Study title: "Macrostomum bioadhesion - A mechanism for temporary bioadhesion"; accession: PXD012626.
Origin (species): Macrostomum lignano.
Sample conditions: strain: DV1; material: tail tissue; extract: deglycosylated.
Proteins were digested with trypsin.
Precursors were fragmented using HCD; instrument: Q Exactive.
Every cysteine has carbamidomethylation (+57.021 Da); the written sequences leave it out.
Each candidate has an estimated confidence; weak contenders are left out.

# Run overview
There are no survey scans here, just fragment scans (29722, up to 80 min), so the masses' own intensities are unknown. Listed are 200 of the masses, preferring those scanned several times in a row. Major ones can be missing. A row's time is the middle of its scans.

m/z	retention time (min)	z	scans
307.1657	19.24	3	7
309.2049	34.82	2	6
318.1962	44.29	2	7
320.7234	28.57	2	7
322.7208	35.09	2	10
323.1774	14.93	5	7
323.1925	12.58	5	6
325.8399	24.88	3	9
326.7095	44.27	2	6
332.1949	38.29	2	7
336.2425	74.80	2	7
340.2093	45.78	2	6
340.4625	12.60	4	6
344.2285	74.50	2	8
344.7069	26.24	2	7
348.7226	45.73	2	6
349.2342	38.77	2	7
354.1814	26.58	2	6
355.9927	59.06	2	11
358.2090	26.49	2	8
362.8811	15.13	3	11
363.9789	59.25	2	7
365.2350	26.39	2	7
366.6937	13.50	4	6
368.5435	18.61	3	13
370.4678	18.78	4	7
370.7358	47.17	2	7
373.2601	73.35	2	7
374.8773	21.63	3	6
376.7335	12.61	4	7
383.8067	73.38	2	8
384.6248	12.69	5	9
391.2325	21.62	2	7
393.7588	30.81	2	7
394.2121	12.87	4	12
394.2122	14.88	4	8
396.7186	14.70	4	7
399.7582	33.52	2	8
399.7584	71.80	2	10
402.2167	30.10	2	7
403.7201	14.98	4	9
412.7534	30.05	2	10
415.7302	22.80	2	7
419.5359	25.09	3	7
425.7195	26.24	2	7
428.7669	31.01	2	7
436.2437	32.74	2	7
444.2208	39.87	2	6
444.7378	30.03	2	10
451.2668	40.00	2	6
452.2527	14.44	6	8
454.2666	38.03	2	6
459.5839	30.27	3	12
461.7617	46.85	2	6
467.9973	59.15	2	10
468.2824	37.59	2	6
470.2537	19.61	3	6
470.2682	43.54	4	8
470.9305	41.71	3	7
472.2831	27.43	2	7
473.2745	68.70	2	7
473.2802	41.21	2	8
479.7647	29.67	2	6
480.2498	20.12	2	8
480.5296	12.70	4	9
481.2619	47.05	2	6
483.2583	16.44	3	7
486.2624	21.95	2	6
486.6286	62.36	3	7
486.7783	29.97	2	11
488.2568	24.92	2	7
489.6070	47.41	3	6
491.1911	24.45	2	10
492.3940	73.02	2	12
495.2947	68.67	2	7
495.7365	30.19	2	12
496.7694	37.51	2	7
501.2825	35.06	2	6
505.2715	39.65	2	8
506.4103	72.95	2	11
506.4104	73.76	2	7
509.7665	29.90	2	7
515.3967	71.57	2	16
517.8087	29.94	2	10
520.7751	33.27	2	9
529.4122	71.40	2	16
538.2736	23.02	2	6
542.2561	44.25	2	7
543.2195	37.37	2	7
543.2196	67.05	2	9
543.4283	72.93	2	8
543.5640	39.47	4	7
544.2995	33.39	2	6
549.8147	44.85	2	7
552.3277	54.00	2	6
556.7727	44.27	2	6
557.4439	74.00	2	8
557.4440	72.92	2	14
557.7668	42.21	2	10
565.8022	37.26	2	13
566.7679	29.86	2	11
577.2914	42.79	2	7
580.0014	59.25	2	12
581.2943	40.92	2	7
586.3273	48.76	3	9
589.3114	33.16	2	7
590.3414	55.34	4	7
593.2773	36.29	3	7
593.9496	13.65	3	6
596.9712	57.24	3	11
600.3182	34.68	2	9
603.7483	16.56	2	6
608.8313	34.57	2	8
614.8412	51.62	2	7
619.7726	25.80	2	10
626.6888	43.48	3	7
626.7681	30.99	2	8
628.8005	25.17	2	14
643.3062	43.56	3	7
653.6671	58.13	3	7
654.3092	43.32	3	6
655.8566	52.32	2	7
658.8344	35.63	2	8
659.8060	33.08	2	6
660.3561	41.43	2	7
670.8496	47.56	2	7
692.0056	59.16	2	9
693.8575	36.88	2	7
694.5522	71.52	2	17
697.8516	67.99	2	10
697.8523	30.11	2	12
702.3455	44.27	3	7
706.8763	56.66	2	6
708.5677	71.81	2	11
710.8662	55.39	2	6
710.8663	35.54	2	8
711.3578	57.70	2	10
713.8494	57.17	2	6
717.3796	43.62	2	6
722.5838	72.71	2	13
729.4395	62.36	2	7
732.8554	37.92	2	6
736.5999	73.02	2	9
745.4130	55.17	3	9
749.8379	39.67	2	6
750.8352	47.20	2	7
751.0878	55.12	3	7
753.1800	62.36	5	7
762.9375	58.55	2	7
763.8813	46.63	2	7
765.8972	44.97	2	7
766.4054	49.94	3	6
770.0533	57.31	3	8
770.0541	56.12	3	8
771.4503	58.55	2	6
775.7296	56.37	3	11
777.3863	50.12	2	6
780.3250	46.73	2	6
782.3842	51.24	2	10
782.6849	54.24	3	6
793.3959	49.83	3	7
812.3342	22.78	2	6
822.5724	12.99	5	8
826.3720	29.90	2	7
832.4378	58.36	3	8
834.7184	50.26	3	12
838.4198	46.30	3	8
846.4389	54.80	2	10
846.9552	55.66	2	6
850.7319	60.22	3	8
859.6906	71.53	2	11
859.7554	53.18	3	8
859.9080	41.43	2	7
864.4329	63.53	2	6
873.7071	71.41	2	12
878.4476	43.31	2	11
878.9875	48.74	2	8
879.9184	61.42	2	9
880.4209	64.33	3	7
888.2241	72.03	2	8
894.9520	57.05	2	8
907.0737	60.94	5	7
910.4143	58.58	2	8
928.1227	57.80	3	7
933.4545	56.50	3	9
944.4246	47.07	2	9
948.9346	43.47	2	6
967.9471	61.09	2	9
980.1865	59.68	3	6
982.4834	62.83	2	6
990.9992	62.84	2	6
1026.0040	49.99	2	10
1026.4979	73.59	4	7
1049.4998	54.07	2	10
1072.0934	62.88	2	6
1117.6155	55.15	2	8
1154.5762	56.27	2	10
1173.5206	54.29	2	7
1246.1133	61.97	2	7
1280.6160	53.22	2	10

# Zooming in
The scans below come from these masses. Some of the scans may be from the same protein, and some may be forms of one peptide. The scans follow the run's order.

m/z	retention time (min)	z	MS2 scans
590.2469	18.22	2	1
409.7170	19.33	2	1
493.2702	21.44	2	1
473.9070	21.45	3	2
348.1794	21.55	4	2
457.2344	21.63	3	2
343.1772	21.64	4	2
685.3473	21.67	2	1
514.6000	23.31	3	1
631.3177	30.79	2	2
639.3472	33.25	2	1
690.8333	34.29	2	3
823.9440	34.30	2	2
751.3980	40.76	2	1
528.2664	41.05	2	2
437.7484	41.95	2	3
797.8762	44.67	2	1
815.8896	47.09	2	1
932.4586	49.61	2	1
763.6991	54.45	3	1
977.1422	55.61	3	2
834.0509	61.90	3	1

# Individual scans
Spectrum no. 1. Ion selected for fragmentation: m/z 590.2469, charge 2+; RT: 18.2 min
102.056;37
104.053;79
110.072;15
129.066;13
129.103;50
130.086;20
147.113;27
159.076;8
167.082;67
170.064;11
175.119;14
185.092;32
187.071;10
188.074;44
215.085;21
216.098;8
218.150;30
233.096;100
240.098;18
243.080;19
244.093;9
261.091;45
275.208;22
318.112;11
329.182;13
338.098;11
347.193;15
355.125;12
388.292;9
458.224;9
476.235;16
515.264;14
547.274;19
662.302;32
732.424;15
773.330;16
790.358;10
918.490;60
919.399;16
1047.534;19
Annotation: y1 = 147.113 | y2 = 218.150 | y3 = 347.193 | y4 = 476.235 | y5 = 547.274 | y6 = 662.302 | y7 = 790.358 | y8 = 919.399 | b2 = 261.091 | y1-H2O = 129.103 | y1-NH3 = 130.086 | y3-H2O = 329.182 | y4-H2O = 458.224 | y7-NH3 = 773.330 | b2-H2O = 243.080 | a1 = 102.056 | a2 = 233.096 | internal DA-CO = 159.076 | internal DA = 187.071 | internal QD-CO = 216.098 | internal QD = 244.093 | Imm-M = 104.053
Proposed sequence: EMEQDAEEAK - 0.99
From: Coiled-coil domain-containing protein 151 (A0A1I8IHX6)
Another precursor seems to contribute: MEGETNELKK [z=2] - y2 = 275.208 | b3 = 318.112 | y3 = 388.292 | y6 = 732.424 | y8 = 918.490 | y9 = 1047.534

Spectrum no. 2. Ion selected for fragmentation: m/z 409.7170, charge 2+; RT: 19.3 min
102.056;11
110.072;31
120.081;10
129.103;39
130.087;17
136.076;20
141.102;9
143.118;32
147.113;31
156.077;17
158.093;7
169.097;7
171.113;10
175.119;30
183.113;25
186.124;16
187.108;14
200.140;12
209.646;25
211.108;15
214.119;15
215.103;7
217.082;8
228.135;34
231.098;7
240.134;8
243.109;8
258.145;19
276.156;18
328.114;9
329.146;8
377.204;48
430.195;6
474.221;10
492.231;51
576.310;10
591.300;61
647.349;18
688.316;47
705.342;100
Annotation: y1 = 147.113 | y2 = 276.156 | y3 = 377.204 | y4 = 492.231 | y5 = 591.300 | y6 = 705.342 | b2 = 228.135 | y1-H2O = 129.103 | y1-NH3 = 130.087 | y2-H2O = 258.145 | y4-H2O = 474.221 | y6-NH3 = 688.316 | b2-NH3 = 211.108 | a2 = 200.140 | internal NV-CO = 186.124 | internal VD-CO = 187.108 | internal NV = 214.119 | internal VD = 215.103 | internal DT = 217.082 | internal TE = 231.098 | internal NVD = 329.146 | internal NVDT = 430.195 | Imm-E = 102.056
Proposed sequence: INVDTEK - 0.98
From: Methanethiol oxidase (A0A1I8HDK9)

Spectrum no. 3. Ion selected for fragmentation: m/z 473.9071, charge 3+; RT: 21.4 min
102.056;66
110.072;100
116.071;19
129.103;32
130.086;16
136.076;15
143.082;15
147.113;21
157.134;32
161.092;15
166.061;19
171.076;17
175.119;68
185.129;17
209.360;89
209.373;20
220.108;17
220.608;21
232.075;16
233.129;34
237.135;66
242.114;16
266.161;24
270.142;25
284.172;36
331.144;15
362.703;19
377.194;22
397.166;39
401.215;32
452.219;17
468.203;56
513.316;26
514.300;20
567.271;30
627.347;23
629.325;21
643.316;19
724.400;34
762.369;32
Annotation: y1 = 147.113 | y2 = 284.172 | y5 = 627.347 | y6 = 724.400 | y6^2 = 362.703 | b2 = 237.135 | b3 = 397.166 | b4 = 468.203 | b5 = 567.271 | y1-H2O = 129.103 | y1-NH3 = 130.086 | y2-H2O = 266.161 | internal CAV = 331.144 | Imm-E = 102.056 | Imm-H = 110.072
Proposed sequence: VHCAVEPTELHK - 0.99
From: a variant or close relative of Methanethiol oxidase (A0A1I8HDK9)

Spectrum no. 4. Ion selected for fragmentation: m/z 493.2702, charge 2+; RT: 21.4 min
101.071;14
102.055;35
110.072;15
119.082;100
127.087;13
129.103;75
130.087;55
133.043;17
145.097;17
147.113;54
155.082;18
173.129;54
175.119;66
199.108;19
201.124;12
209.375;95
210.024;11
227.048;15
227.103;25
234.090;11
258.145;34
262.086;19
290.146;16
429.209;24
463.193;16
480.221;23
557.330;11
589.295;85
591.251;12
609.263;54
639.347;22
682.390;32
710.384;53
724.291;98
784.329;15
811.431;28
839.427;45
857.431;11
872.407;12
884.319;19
Annotation: y1 = 147.113 | y5 = 557.330 | b3 = 429.209 | b5 = 639.347 | b6 = 710.384 | b7 = 839.427 | y1-H2O = 129.103 | y1-NH3 = 130.087 | y2-H2O = 258.145 | a6 = 682.390 | a7 = 811.431 | Imm-E = 102.055
Proposed sequence: (+42.01)-TERPLAEK - 0.99
From: Coiled-coil domain-containing protein 151 (A0A1I8IHX6)

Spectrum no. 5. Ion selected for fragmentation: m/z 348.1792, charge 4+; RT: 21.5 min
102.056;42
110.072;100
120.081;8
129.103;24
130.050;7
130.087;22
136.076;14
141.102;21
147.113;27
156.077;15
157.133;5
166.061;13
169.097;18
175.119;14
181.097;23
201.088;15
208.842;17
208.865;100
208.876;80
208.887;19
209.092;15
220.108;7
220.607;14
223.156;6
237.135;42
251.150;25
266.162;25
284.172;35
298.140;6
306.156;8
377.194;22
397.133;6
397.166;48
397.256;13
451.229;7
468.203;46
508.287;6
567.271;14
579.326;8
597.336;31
Annotation: y1 = 147.113 | y2 = 284.172 | y3 = 397.256 | y5 = 597.336 | b2 = 237.135 | b3 = 397.166 | b4 = 468.203 | b5 = 567.271 | y1-H2O = 129.103 | y1-NH3 = 130.087 | y2-H2O = 266.162 | y4-H2O = 508.287 | y5-H2O = 579.326 | internal PA-CO = 141.102 | internal PA = 169.097 | internal AE = 201.088 | internal LH-CO = 223.156 | internal LH = 251.150 | internal EPA = 298.140 | internal AELH = 451.229 | Imm-E = 102.056 | Imm-H = 110.072
Proposed sequence: VHCAVEPAELHK - 0.99
From: Methanethiol oxidase (A0A1I8HDK9)

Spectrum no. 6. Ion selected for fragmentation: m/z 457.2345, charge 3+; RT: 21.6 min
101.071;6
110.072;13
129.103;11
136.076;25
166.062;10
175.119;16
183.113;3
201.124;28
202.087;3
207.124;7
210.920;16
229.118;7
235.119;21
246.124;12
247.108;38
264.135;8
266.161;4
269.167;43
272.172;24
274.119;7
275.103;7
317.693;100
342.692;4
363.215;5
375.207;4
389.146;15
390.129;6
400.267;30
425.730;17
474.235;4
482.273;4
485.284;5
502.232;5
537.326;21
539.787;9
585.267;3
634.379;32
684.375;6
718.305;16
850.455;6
Annotation: y1 = 175.119 | y2 = 272.172 | y3 = 400.267 | y4 = 537.326 | y4^2 = 269.167 | y5 = 634.379 | y5^2 = 317.693 | y6^2 = 375.207 | y7 = 850.455 | y7^2 = 425.730 | y8^2 = 482.273 | y9^2 = 539.787 | b2-H2O = 274.119 | b2-NH3 = 275.103 | b3-H2O = 389.146 | b3-NH3 = 390.129 | b4-H2O = 502.232 | b6-H2O = 718.305 | a1 = 101.071 | a2 = 264.135 | internal DI-CO = 201.124 | internal PH-CO = 207.124 | internal DI = 229.118 | internal PH = 235.119 | internal HK = 266.161 | internal PHK = 363.215 | Imm-H = 110.072 | Imm-Y = 136.076
Proposed sequence: QYDITDPHKPR - 0.99
From: Methanethiol oxidase (A0A1I8HDK9)

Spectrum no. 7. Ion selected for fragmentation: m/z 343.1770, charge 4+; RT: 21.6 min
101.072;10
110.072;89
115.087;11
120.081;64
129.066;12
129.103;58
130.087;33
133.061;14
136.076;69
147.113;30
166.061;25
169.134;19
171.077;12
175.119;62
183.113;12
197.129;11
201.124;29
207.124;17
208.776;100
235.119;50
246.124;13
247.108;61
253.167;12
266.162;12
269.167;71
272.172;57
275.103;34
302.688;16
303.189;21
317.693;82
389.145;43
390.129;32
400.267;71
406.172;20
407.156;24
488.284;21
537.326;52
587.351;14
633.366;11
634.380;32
The same neutral mass as scan 6, at another charge and at about the same time. Recurring here: scan 6's y1, y2, y3, y4, y4^2, y5 and y5^2.
Annotation: y1 = 175.119 | y2 = 272.172 | y3 = 400.267 | y4 = 537.326 | y4^2 = 269.167 | y5 = 634.380 | y5^2 = 317.693 | b3 = 407.156 | b2-NH3 = 275.103 | b3-H2O = 389.145 | b3-NH3 = 390.129 | a1 = 101.072 | internal PH-CO = 207.124 | internal PH = 235.119 | internal HK = 266.162 | Imm-H = 110.072 | Imm-Y = 136.076
Proposed sequence: QYDITDPHKPR - 0.99
From: Methanethiol oxidase (A0A1I8HDK9)

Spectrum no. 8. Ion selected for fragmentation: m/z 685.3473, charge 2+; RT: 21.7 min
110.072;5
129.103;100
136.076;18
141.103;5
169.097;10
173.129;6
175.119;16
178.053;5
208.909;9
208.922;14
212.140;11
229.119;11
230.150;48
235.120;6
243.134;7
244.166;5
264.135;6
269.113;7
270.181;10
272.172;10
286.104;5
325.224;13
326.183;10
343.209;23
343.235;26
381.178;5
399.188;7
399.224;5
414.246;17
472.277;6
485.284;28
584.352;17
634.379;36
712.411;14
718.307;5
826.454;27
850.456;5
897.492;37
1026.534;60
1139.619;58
Same neutral mass as scan 7, at another charge and at about the same time. The peaks in common include scan 7's y1, y2 and y5.
Annotation: y1 = 175.119 | y2 = 272.172 | y5 = 634.379 | y7 = 850.456 | b6-H2O = 718.307 | a2 = 264.135 | Imm-H = 110.072 | Imm-Y = 136.076
Proposed sequence: QYDITDPHKPR - 0.90
From: Methanethiol oxidase (A0A1I8HDK9)

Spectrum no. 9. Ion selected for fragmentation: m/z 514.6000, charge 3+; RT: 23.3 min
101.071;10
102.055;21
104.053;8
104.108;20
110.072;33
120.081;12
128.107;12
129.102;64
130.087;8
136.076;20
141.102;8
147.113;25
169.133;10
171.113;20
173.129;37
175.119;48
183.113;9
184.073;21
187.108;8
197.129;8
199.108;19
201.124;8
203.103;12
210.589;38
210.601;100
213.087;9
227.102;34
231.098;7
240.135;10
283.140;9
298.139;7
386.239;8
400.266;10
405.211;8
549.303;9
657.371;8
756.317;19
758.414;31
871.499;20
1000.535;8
Annotation: y1 = 175.119 | y3 = 400.266 | y5 = 657.371 | y6 = 758.414 | y7 = 871.499 | y8 = 1000.535 | y9^2 = 549.303 | b2 = 201.124 | b2-H2O = 183.113 | a2 = 173.129 | Imm-Q = 101.071 | Imm-E = 102.055
Proposed sequence: VTEDPELTEQPKR - 0.99
From: Methanethiol oxidase (A0A1I8HDK9)

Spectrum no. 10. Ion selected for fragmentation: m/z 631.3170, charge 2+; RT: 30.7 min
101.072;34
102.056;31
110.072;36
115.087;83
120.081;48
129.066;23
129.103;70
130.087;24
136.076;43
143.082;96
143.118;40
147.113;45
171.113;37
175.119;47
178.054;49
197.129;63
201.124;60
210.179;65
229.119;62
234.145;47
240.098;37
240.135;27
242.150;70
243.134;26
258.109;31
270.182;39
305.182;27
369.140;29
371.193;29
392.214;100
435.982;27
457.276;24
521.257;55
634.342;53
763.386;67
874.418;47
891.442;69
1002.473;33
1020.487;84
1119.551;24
Annotation: y1 = 147.113 | y2 = 234.145 | y3 = 305.182 | y4 = 392.214 | y5 = 521.257 | y6 = 634.342 | y7 = 763.386 | y8 = 891.442 | y9 = 1020.487 | y10 = 1119.551 | b2 = 143.082 | b3 = 242.150 | b4 = 371.193 | y1-H2O = 129.103 | y1-NH3 = 130.087 | y8-NH3 = 874.418 | y9-H2O = 1002.473 | a2 = 115.087 | internal AV-CO = 143.118 | internal AV = 171.113 | internal VE-CO = 201.124 | internal VE = 229.119 | internal EQ-H2O = 240.098 | internal EL = 243.134 | internal EQ = 258.109 | Imm-Q = 101.072 | Imm-E = 102.056
Proposed sequence: AAVEQELESASK - 0.99
From: Coiled-coil domain-containing protein 151 (A0A1I8IHX6)

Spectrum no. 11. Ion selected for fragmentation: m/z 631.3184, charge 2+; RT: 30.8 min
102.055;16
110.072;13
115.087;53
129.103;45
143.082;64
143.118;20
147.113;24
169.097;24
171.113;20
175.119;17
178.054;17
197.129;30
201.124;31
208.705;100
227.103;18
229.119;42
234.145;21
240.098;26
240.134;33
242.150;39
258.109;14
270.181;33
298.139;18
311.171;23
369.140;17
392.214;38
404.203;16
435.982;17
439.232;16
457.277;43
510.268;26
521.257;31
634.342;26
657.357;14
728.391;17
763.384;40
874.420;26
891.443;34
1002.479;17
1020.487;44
Same precursor as scan 10 and at about the same time. Shared peaks include that scan's y1, y2, y4, y5, y6, y7, y8 and y9.
Annotation: y1 = 147.113 | y2 = 234.145 | y4 = 392.214 | y5 = 521.257 | y6 = 634.342 | y7 = 763.384 | y8 = 891.443 | y9 = 1020.487 | b2 = 143.082 | b3 = 242.150 | y1-H2O = 129.103 | y8-NH3 = 874.420 | y9-H2O = 1002.479 | a2 = 115.087 | Imm-E = 102.055
Proposed sequence: AAVEQELESASK - 0.99
From: Coiled-coil domain-containing protein 151 (A0A1I8IHX6)

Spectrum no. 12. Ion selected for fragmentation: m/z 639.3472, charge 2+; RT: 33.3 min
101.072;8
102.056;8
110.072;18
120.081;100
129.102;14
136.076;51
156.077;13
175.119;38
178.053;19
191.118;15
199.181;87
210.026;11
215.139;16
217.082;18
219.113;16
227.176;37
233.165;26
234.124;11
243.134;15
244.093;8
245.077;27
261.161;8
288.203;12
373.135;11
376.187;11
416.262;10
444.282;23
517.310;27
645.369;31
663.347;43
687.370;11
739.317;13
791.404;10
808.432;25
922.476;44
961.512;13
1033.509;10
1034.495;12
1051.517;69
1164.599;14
Annotation: y1 = 175.119 | y2 = 288.203 | y3 = 416.262 | y4 = 517.310 | y5 = 645.369 | y6 = 808.432 | y7 = 922.476 | y8 = 1051.517 | y9 = 1164.599 | b2 = 227.176 | y6-NH3 = 791.404 | y8-H2O = 1033.509 | y8-NH3 = 1034.495 | a2 = 199.181 | internal LE-CO = 215.139 | internal LE = 243.134 | internal EN = 244.093 | Imm-Q = 101.072 | Imm-E = 102.056 | Imm-Y = 136.076
Proposed sequence: ILENYQTQLR - 0.99
From: Coiled-coil domain-containing protein 151 (A0A1I8IHX6)

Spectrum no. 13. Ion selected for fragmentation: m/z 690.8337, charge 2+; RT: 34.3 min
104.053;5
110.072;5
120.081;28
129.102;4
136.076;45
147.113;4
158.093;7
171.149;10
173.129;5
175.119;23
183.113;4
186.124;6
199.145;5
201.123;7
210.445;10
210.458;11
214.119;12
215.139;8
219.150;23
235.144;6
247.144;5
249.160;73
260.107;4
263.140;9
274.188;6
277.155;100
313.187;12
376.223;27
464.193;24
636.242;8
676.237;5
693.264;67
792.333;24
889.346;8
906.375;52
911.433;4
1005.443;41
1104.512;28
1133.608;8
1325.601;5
Annotation: y1 = 175.119 | y3 = 464.193 | y5 = 636.242 | y6 = 693.264 | y7 = 792.333 | y8 = 906.375 | y9 = 1005.443 | y10 = 1104.512 | b2 = 277.155 | b3 = 376.223 | y1-NH3 = 158.093 | y6-NH3 = 676.237 | y8-NH3 = 889.346 | a2 = 249.160 | internal VV-CO = 171.149 | internal VN-CO = 186.124 | internal VV = 199.145 | internal VN = 214.119 | internal YV-CO = 235.144 | internal YV = 263.140 | internal VVN = 313.187 | Imm-Y = 136.076
Proposed sequence: IYVVNVGGDCER - 0.99
From: Methanethiol oxidase (A0A1I8HDK9)

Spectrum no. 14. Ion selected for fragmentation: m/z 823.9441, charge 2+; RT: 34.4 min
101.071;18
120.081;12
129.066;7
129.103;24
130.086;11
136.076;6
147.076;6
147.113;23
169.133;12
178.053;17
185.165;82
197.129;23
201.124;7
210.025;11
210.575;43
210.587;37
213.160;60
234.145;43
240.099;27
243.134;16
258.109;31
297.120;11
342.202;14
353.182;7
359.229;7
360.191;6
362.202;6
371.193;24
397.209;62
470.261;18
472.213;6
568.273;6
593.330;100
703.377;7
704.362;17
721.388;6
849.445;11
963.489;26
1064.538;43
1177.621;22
Annotation: y1 = 147.113 | y2 = 234.145 | y3 = 397.209 | y5 = 593.330 | y6 = 721.388 | y7 = 849.445 | y8 = 963.489 | y9 = 1064.538 | y10 = 1177.621 | b2 = 213.160 | b3 = 342.202 | b4 = 470.261 | y1-H2O = 129.103 | y1-NH3 = 130.086 | y6-H2O = 703.377 | y6-NH3 = 704.362 | a2 = 185.165 | internal PV-CO = 169.133 | internal PV = 197.129 | internal EQ-H2O = 240.099 | internal LE = 243.134 | internal EQ = 258.109 | internal LEQ-H2O = 353.182 | internal PVY = 360.191 | internal LEQ = 371.193 | internal TNQQ = 472.213 | Imm-Q = 101.071 | Imm-Y = 136.076
Proposed sequence: VLEQLTNQQPVYSK - 0.99
From: 60S ribosomal protein L11 (A0A1I8HJC5)

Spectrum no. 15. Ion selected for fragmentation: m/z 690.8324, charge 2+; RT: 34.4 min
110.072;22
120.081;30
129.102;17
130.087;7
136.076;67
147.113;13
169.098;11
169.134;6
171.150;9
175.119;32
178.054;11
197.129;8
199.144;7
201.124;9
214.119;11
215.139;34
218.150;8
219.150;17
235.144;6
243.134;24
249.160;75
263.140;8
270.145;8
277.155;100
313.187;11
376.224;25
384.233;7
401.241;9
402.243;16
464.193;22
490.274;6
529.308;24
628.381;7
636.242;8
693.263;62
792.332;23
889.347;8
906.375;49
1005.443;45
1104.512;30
The same precursor as scan 13 and at about the same time. Recurring here: scan 13's y1, y3, y5, y6, y7, y8, y9 and y10.
Annotation: y1 = 175.119 | y3 = 464.193 | y5 = 636.242 | y6 = 693.263 | y7 = 792.332 | y8 = 906.375 | y9 = 1005.443 | y10 = 1104.512 | b2 = 277.155 | b3 = 376.224 | y8-NH3 = 889.347 | a2 = 249.160 | internal VV-CO = 171.150 | internal VV = 199.144 | internal VN = 214.119 | internal YV-CO = 235.144 | internal YV = 263.140 | internal VVN = 313.187 | Imm-Y = 136.076
Proposed sequence: IYVVNVGGDCER - 0.99
From: Methanethiol oxidase (A0A1I8HDK9)

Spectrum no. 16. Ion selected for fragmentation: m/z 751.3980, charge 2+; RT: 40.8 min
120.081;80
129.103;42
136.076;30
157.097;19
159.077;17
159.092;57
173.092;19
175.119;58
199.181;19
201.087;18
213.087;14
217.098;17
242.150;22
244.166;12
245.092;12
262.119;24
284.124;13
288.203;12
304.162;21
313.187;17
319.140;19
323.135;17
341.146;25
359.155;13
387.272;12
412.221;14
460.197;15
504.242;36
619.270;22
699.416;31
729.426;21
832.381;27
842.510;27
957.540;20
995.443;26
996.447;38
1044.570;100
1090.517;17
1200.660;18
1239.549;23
Annotation: y1 = 175.119 | y2 = 288.203 | y3 = 387.272 | y6 = 729.426 | y7 = 842.510 | y8 = 957.540 | y9 = 1044.570 | y11 = 1200.660 | b2 = 201.087 | b4 = 359.155 | b3-H2O = 284.124 | b4-H2O = 341.146 | a2 = 173.092
Proposed sequence: EATGVSDLNEVVIR - 0.99
From: Coiled-coil domain-containing protein 151 (A0A1I8IHX6)

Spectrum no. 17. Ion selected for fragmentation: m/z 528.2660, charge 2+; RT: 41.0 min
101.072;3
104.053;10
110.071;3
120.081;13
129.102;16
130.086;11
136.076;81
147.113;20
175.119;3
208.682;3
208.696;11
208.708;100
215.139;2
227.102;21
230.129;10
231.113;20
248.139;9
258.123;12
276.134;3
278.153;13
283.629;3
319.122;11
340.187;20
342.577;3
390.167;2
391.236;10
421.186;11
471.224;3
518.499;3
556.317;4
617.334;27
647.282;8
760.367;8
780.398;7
Annotation: y1 = 147.113 | y2 = 278.153 | y3 = 391.236 | y5 = 617.334 | y6 = 780.398 | b2 = 276.134 | y1-H2O = 129.102 | y1-NH3 = 130.086 | b2-H2O = 258.123 | b3-H2O = 421.186 | b5-H2O = 647.282 | b6-H2O = 760.367 | a1 = 101.072 | a2 = 248.139 | internal PE = 227.102 | internal PEL = 340.187 | internal YPE = 390.167 | internal PELM = 471.224 | Imm-M = 104.053 | Imm-F = 120.081 | Imm-Y = 136.076
Proposed sequence: QFYPELMK - 0.90
From: Methanethiol oxidase (A0A1I8HDK9)

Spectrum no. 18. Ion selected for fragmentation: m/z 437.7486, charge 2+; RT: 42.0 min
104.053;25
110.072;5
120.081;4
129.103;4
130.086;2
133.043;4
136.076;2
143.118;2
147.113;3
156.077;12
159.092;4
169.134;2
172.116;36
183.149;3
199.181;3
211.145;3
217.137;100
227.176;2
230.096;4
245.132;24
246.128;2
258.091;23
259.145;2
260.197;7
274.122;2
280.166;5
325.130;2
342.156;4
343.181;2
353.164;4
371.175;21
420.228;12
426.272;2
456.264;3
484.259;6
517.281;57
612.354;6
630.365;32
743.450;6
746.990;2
Annotation: y1 = 147.113 | y2 = 260.197 | y3 = 420.228 | y4 = 517.281 | y4^2 = 259.145 | y5 = 630.365 | y6 = 743.450 | b2 = 245.132 | y1-H2O = 129.103 | y1-NH3 = 130.086 | a2 = 217.137 | internal LP-CO = 183.149 | internal IL-CO = 199.181 | internal LP = 211.145 | internal IL = 227.176 | internal PC-CO = 230.096 | internal CL-CO = 246.128 | internal PC = 258.091 | internal CL = 274.122 | internal LPC = 371.175 | internal ILPC = 484.259 | Imm-M = 104.053 | Imm-C(cam) = 133.043
Proposed sequence: MILPCLK - 0.99
From: Methanethiol oxidase (A0A1I8HDK9)

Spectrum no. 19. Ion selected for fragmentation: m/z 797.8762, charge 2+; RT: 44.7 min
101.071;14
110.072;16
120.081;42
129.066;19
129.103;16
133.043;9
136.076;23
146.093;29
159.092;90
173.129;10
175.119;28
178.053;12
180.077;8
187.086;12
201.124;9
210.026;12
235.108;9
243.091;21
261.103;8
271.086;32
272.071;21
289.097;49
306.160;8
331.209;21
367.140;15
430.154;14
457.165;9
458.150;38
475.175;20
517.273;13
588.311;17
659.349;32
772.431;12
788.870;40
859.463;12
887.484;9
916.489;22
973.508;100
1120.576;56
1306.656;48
Annotation: y1 = 175.119 | y3 = 331.209 | y5 = 517.273 | y6 = 588.311 | y7 = 659.349 | y8 = 772.431 | y9 = 859.463 | y10 = 916.489 | y11 = 973.508 | y12 = 1120.576 | y13 = 1306.656 | b2 = 289.097 | b3 = 475.175 | b2-H2O = 271.086 | b2-NH3 = 272.071 | b3-H2O = 457.165 | b3-NH3 = 458.150 | a1 = 101.071 | a2 = 261.103 | p-H2O^2 = 788.870 | internal AG = 129.066 | internal SI-CO = 173.129 | internal SI = 201.124 | Imm-F = 120.081 | Imm-C(cam) = 133.043 | Imm-W = 159.092
Proposed sequence: QCWFGGSIAAGEGVR - 0.99
From: Methanethiol oxidase (A0A1I8HDK9)

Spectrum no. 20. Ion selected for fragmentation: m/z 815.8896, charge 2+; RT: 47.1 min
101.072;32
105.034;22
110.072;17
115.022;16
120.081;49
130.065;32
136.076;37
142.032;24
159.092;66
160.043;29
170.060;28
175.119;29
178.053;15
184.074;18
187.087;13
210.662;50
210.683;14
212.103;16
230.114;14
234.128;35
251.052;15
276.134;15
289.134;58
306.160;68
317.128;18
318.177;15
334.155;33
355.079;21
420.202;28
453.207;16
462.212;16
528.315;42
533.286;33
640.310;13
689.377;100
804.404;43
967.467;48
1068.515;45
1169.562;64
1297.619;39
Annotation: y1 = 175.119 | y3 = 420.202 | y4 = 533.286 | y6 = 689.377 | y7 = 804.404 | y8 = 967.467 | y9 = 1068.515 | y10 = 1169.562 | y11 = 1297.619 | b2 = 334.155 | b3 = 462.212 | y11-H2O^2 = 640.310 | a2 = 306.160 | internal QT-H2O = 212.103 | internal QT = 230.114 | internal FQ = 276.134 | Imm-Q = 101.072 | Imm-F = 120.081 | Imm-Y = 136.076 | Imm-W = 159.092
Proposed sequence: WFQTTYDGVIMNR - 0.99
From: 60S ribosomal protein L11 (A0A1I8HJC5)

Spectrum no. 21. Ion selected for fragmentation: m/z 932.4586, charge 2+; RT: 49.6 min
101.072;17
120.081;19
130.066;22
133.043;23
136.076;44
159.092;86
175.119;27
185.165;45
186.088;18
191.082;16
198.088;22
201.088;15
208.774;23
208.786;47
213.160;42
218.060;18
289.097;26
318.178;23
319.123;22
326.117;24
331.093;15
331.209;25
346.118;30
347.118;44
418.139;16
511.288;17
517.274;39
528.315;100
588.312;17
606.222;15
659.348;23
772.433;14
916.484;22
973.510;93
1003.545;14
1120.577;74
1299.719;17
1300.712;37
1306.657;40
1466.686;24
Relative to scan 19, this peptide measures about 269.16 Da heavier. The peaks in common include that scan's y5, y6, y7, y8, y10, y11, y12 and y13.
Annotation: y1 = 175.119 | y3 = 331.209 | y5 = 517.274 | y6 = 588.312 | y7 = 659.348 | y8 = 772.433 | y10 = 916.484 | y11 = 973.510 | y12 = 1120.577 | y13 = 1306.657 | y14 = 1466.686 | b2 = 213.160 | a2 = 185.165 | internal GQ = 186.088 | internal QC = 289.097 | internal CW-CO = 319.123 | internal GQC = 346.118 | internal CW = 347.118 | Imm-Q = 101.072 | Imm-F = 120.081 | Imm-C(cam) = 133.043 | Imm-W = 159.092
Proposed sequence: LVGQCWFGGSIAAGEGVR - 0.90
From: Methanethiol oxidase (A0A1I8HDK9)

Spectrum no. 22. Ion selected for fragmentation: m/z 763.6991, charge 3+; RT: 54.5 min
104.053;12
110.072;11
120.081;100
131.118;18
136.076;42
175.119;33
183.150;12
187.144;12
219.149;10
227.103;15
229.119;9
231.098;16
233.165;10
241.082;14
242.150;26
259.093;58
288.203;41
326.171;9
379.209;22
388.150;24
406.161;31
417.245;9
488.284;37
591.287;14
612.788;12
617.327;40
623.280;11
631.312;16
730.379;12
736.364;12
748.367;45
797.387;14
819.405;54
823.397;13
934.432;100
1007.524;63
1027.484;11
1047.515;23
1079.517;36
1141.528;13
Annotation: y1 = 175.119 | y2 = 288.203 | y3 = 417.245 | y4 = 488.284 | y5 = 617.327 | y6 = 748.367 | y7 = 819.405 | y8 = 934.432 | y9 = 1047.515 | b2 = 242.150 | b5 = 623.280 | b6 = 736.364 | b7 = 823.397 | b9 = 1027.484 | b10 = 1141.528 | b11-H2O^2 = 612.788 | internal LD = 229.119 | Imm-M = 104.053 | Imm-H = 110.072 | Imm-F = 120.081
Proposed sequence: LQEDHLSFGNTLDAMEAEIR - 0.99
From: Coiled-coil domain-containing protein 151 (A0A1I8IHX6)

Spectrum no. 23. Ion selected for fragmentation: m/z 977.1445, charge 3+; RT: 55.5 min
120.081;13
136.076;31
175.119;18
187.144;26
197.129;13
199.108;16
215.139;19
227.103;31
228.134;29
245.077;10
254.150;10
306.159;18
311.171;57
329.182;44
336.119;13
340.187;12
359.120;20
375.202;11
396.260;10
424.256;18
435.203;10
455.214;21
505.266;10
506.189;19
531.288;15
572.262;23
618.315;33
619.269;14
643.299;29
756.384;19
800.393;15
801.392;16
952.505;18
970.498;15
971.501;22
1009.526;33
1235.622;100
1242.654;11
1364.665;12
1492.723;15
Annotation: y1 = 175.119 | y2 = 306.159 | y3 = 435.203 | y4 = 572.262 | y5 = 643.299 | y6 = 756.384 | y8 = 952.505 | y9 = 1009.526 | y9^2 = 505.266 | y11 = 1235.622 | y11^2 = 618.315 | y12 = 1364.665 | y14 = 1492.723 | b3 = 228.134 | b4 = 329.182 | b4-H2O = 311.171 | b5-H2O = 424.256 | internal LT-CO = 187.144 | internal PV = 197.129 | internal EP-CO = 199.108 | internal LT = 215.139 | internal EP = 227.103 | internal DE = 245.077 | internal GPV = 254.150 | internal DYG = 336.119 | internal DEN = 359.120 | internal NFL = 375.202 | internal DENF = 506.189 | Imm-F = 120.081 | Imm-Y = 136.076
Proposed sequence: GGLTIDENFLVDYGAEPEGPVLAHEMR - 0.99
From: Methanethiol oxidase (A0A1I8HDK9)

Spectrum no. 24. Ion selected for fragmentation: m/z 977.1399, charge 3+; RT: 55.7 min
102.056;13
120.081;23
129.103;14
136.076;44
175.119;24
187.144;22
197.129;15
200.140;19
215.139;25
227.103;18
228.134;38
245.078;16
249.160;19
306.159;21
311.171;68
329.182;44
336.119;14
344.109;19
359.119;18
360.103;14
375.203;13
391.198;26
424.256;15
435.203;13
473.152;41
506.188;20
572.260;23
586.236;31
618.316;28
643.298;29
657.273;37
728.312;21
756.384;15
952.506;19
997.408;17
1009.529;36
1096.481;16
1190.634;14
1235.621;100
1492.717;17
The same precursor as scan 23 and at about the same time. The peaks in common include scan 23's y4, y5, y6, y8, y9, y11, y11^2 and y14.
Annotation: y1 = 175.119 | y2 = 306.159 | y3 = 435.203 | y4 = 572.260 | y5 = 643.298 | y6 = 756.384 | y8 = 952.506 | y9 = 1009.529 | y11 = 1235.621 | y11^2 = 618.316 | y14 = 1492.717 | b3 = 228.134 | b4 = 329.182 | b4-H2O = 311.171 | b5-H2O = 424.256 | a3 = 200.140 | internal LT-CO = 187.144 | internal PV = 197.129 | internal LT = 215.139 | internal EP = 227.103 | internal DE = 245.078 | internal DYG = 336.119 | internal DEN = 359.119 | internal NFL = 375.203 | internal DENF = 506.188 | Imm-E = 102.056 | Imm-F = 120.081 | Imm-Y = 136.076
Proposed sequence: GGLTIDENFLVDYGAEPEGPVLAHEMR - 0.90
From: Methanethiol oxidase (A0A1I8HDK9)

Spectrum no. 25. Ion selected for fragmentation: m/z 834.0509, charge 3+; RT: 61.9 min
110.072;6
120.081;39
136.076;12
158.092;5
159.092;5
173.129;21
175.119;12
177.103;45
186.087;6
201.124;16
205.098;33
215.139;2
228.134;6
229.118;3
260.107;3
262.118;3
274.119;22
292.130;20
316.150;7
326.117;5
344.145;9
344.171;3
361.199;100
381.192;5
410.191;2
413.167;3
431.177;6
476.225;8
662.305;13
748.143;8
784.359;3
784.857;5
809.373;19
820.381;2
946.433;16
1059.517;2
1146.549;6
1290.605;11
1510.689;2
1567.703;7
Annotation: y1 = 175.119 | y2 = 361.199 | y3 = 476.225 | y4 = 662.305 | y5 = 809.373 | y6 = 946.433 | y7 = 1059.517 | y8 = 1146.549 | y10 = 1290.605 | y12 = 1510.689 | y13 = 1567.703 | y13^2 = 784.359 | b2 = 205.098 | b3 = 292.130 | y1-NH3 = 158.092 | y2-NH3 = 344.171 | b3-H2O = 274.119 | a2 = 177.103 | internal SL-CO = 173.129 | internal NA = 186.087 | internal SL = 201.124 | internal LN = 228.134 | internal LD = 229.118 | internal SLD = 316.150 | internal LDD = 344.145 | internal SLDD = 431.177 | Imm-H = 110.072 | Imm-F = 120.081 | Imm-Y = 136.076 | Imm-W = 159.092 | y13^2 iso1 = 784.857
Proposed sequence: GFSLDDLNAGGYGSSLHFWDWR - 0.99
From: Methanethiol oxidase (A0A1I8HDK9)

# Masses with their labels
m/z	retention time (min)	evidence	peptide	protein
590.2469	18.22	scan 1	EMEQDAEEAK	Coiled-coil domain-containing protein 151 (A0A1I8IHX6)
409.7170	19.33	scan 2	INVDTEK	Methanethiol oxidase (A0A1I8HDK9)
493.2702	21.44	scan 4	(+42.01)-TERPLAEK	Coiled-coil domain-containing protein 151 (A0A1I8IHX6)
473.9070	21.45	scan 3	VHCAVEPTELHK	a variant or close relative of Methanethiol oxidase (A0A1I8HDK9)
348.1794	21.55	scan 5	VHCAVEPAELHK	Methanethiol oxidase (A0A1I8HDK9)
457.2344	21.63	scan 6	QYDITDPHKPR	Methanethiol oxidase (A0A1I8HDK9)
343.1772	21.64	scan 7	QYDITDPHKPR	Methanethiol oxidase (A0A1I8HDK9)
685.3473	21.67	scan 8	QYDITDPHKPR	Methanethiol oxidase (A0A1I8HDK9)
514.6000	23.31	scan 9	VTEDPELTEQPKR	Methanethiol oxidase (A0A1I8HDK9)
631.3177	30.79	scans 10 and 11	AAVEQELESASK	Coiled-coil domain-containing protein 151 (A0A1I8IHX6)
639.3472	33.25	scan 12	ILENYQTQLR	Coiled-coil domain-containing protein 151 (A0A1I8IHX6)
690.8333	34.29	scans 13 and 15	IYVVNVGGDCER	Methanethiol oxidase (A0A1I8HDK9)
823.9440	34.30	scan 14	VLEQLTNQQPVYSK	60S ribosomal protein L11 (A0A1I8HJC5)
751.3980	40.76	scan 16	EATGVSDLNEVVIR	Coiled-coil domain-containing protein 151 (A0A1I8IHX6)
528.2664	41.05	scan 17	QFYPELMK	Methanethiol oxidase (A0A1I8HDK9)
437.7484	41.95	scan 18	MILPCLK	Methanethiol oxidase (A0A1I8HDK9)
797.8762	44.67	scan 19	QCWFGGSIAAGEGVR	Methanethiol oxidase (A0A1I8HDK9)
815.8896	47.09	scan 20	WFQTTYDGVIMNR	60S ribosomal protein L11 (A0A1I8HJC5)
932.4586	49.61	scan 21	LVGQCWFGGSIAAGEGVR	Methanethiol oxidase (A0A1I8HDK9)
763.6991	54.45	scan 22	LQEDHLSFGNTLDAMEAEIR	Coiled-coil domain-containing protein 151 (A0A1I8IHX6)
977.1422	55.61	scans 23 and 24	GGLTIDENFLVDYGAEPEGPVLAHEMR	Methanethiol oxidase (A0A1I8HDK9)
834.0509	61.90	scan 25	GFSLDDLNAGGYGSSLHFWDWR	Methanethiol oxidase (A0A1I8HDK9)

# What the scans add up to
- Scans 1, 4, 10, 11, 12, 16 and 22: 6 peptides of Coiled-coil domain-containing protein 151 (A0A1I8IHX6). These scans cover residues 2-9, 127-136, 180-199, 303-316, 369-378 and 385-396 of its 539 residues.
- Scans 2, 3, 5, 6, 7, 8, 9, 13, 15, 17, 18, 19, 21, 23, 24 and 25: 12 peptides of Methanethiol oxidase (A0A1I8HDK9) or of its close relatives.
- Scans 14 and 20: 2 peptides of 60S ribosomal protein L11 (A0A1I8HJC5). These scans cover residues 40-53 and 339-351 of its 351 residues.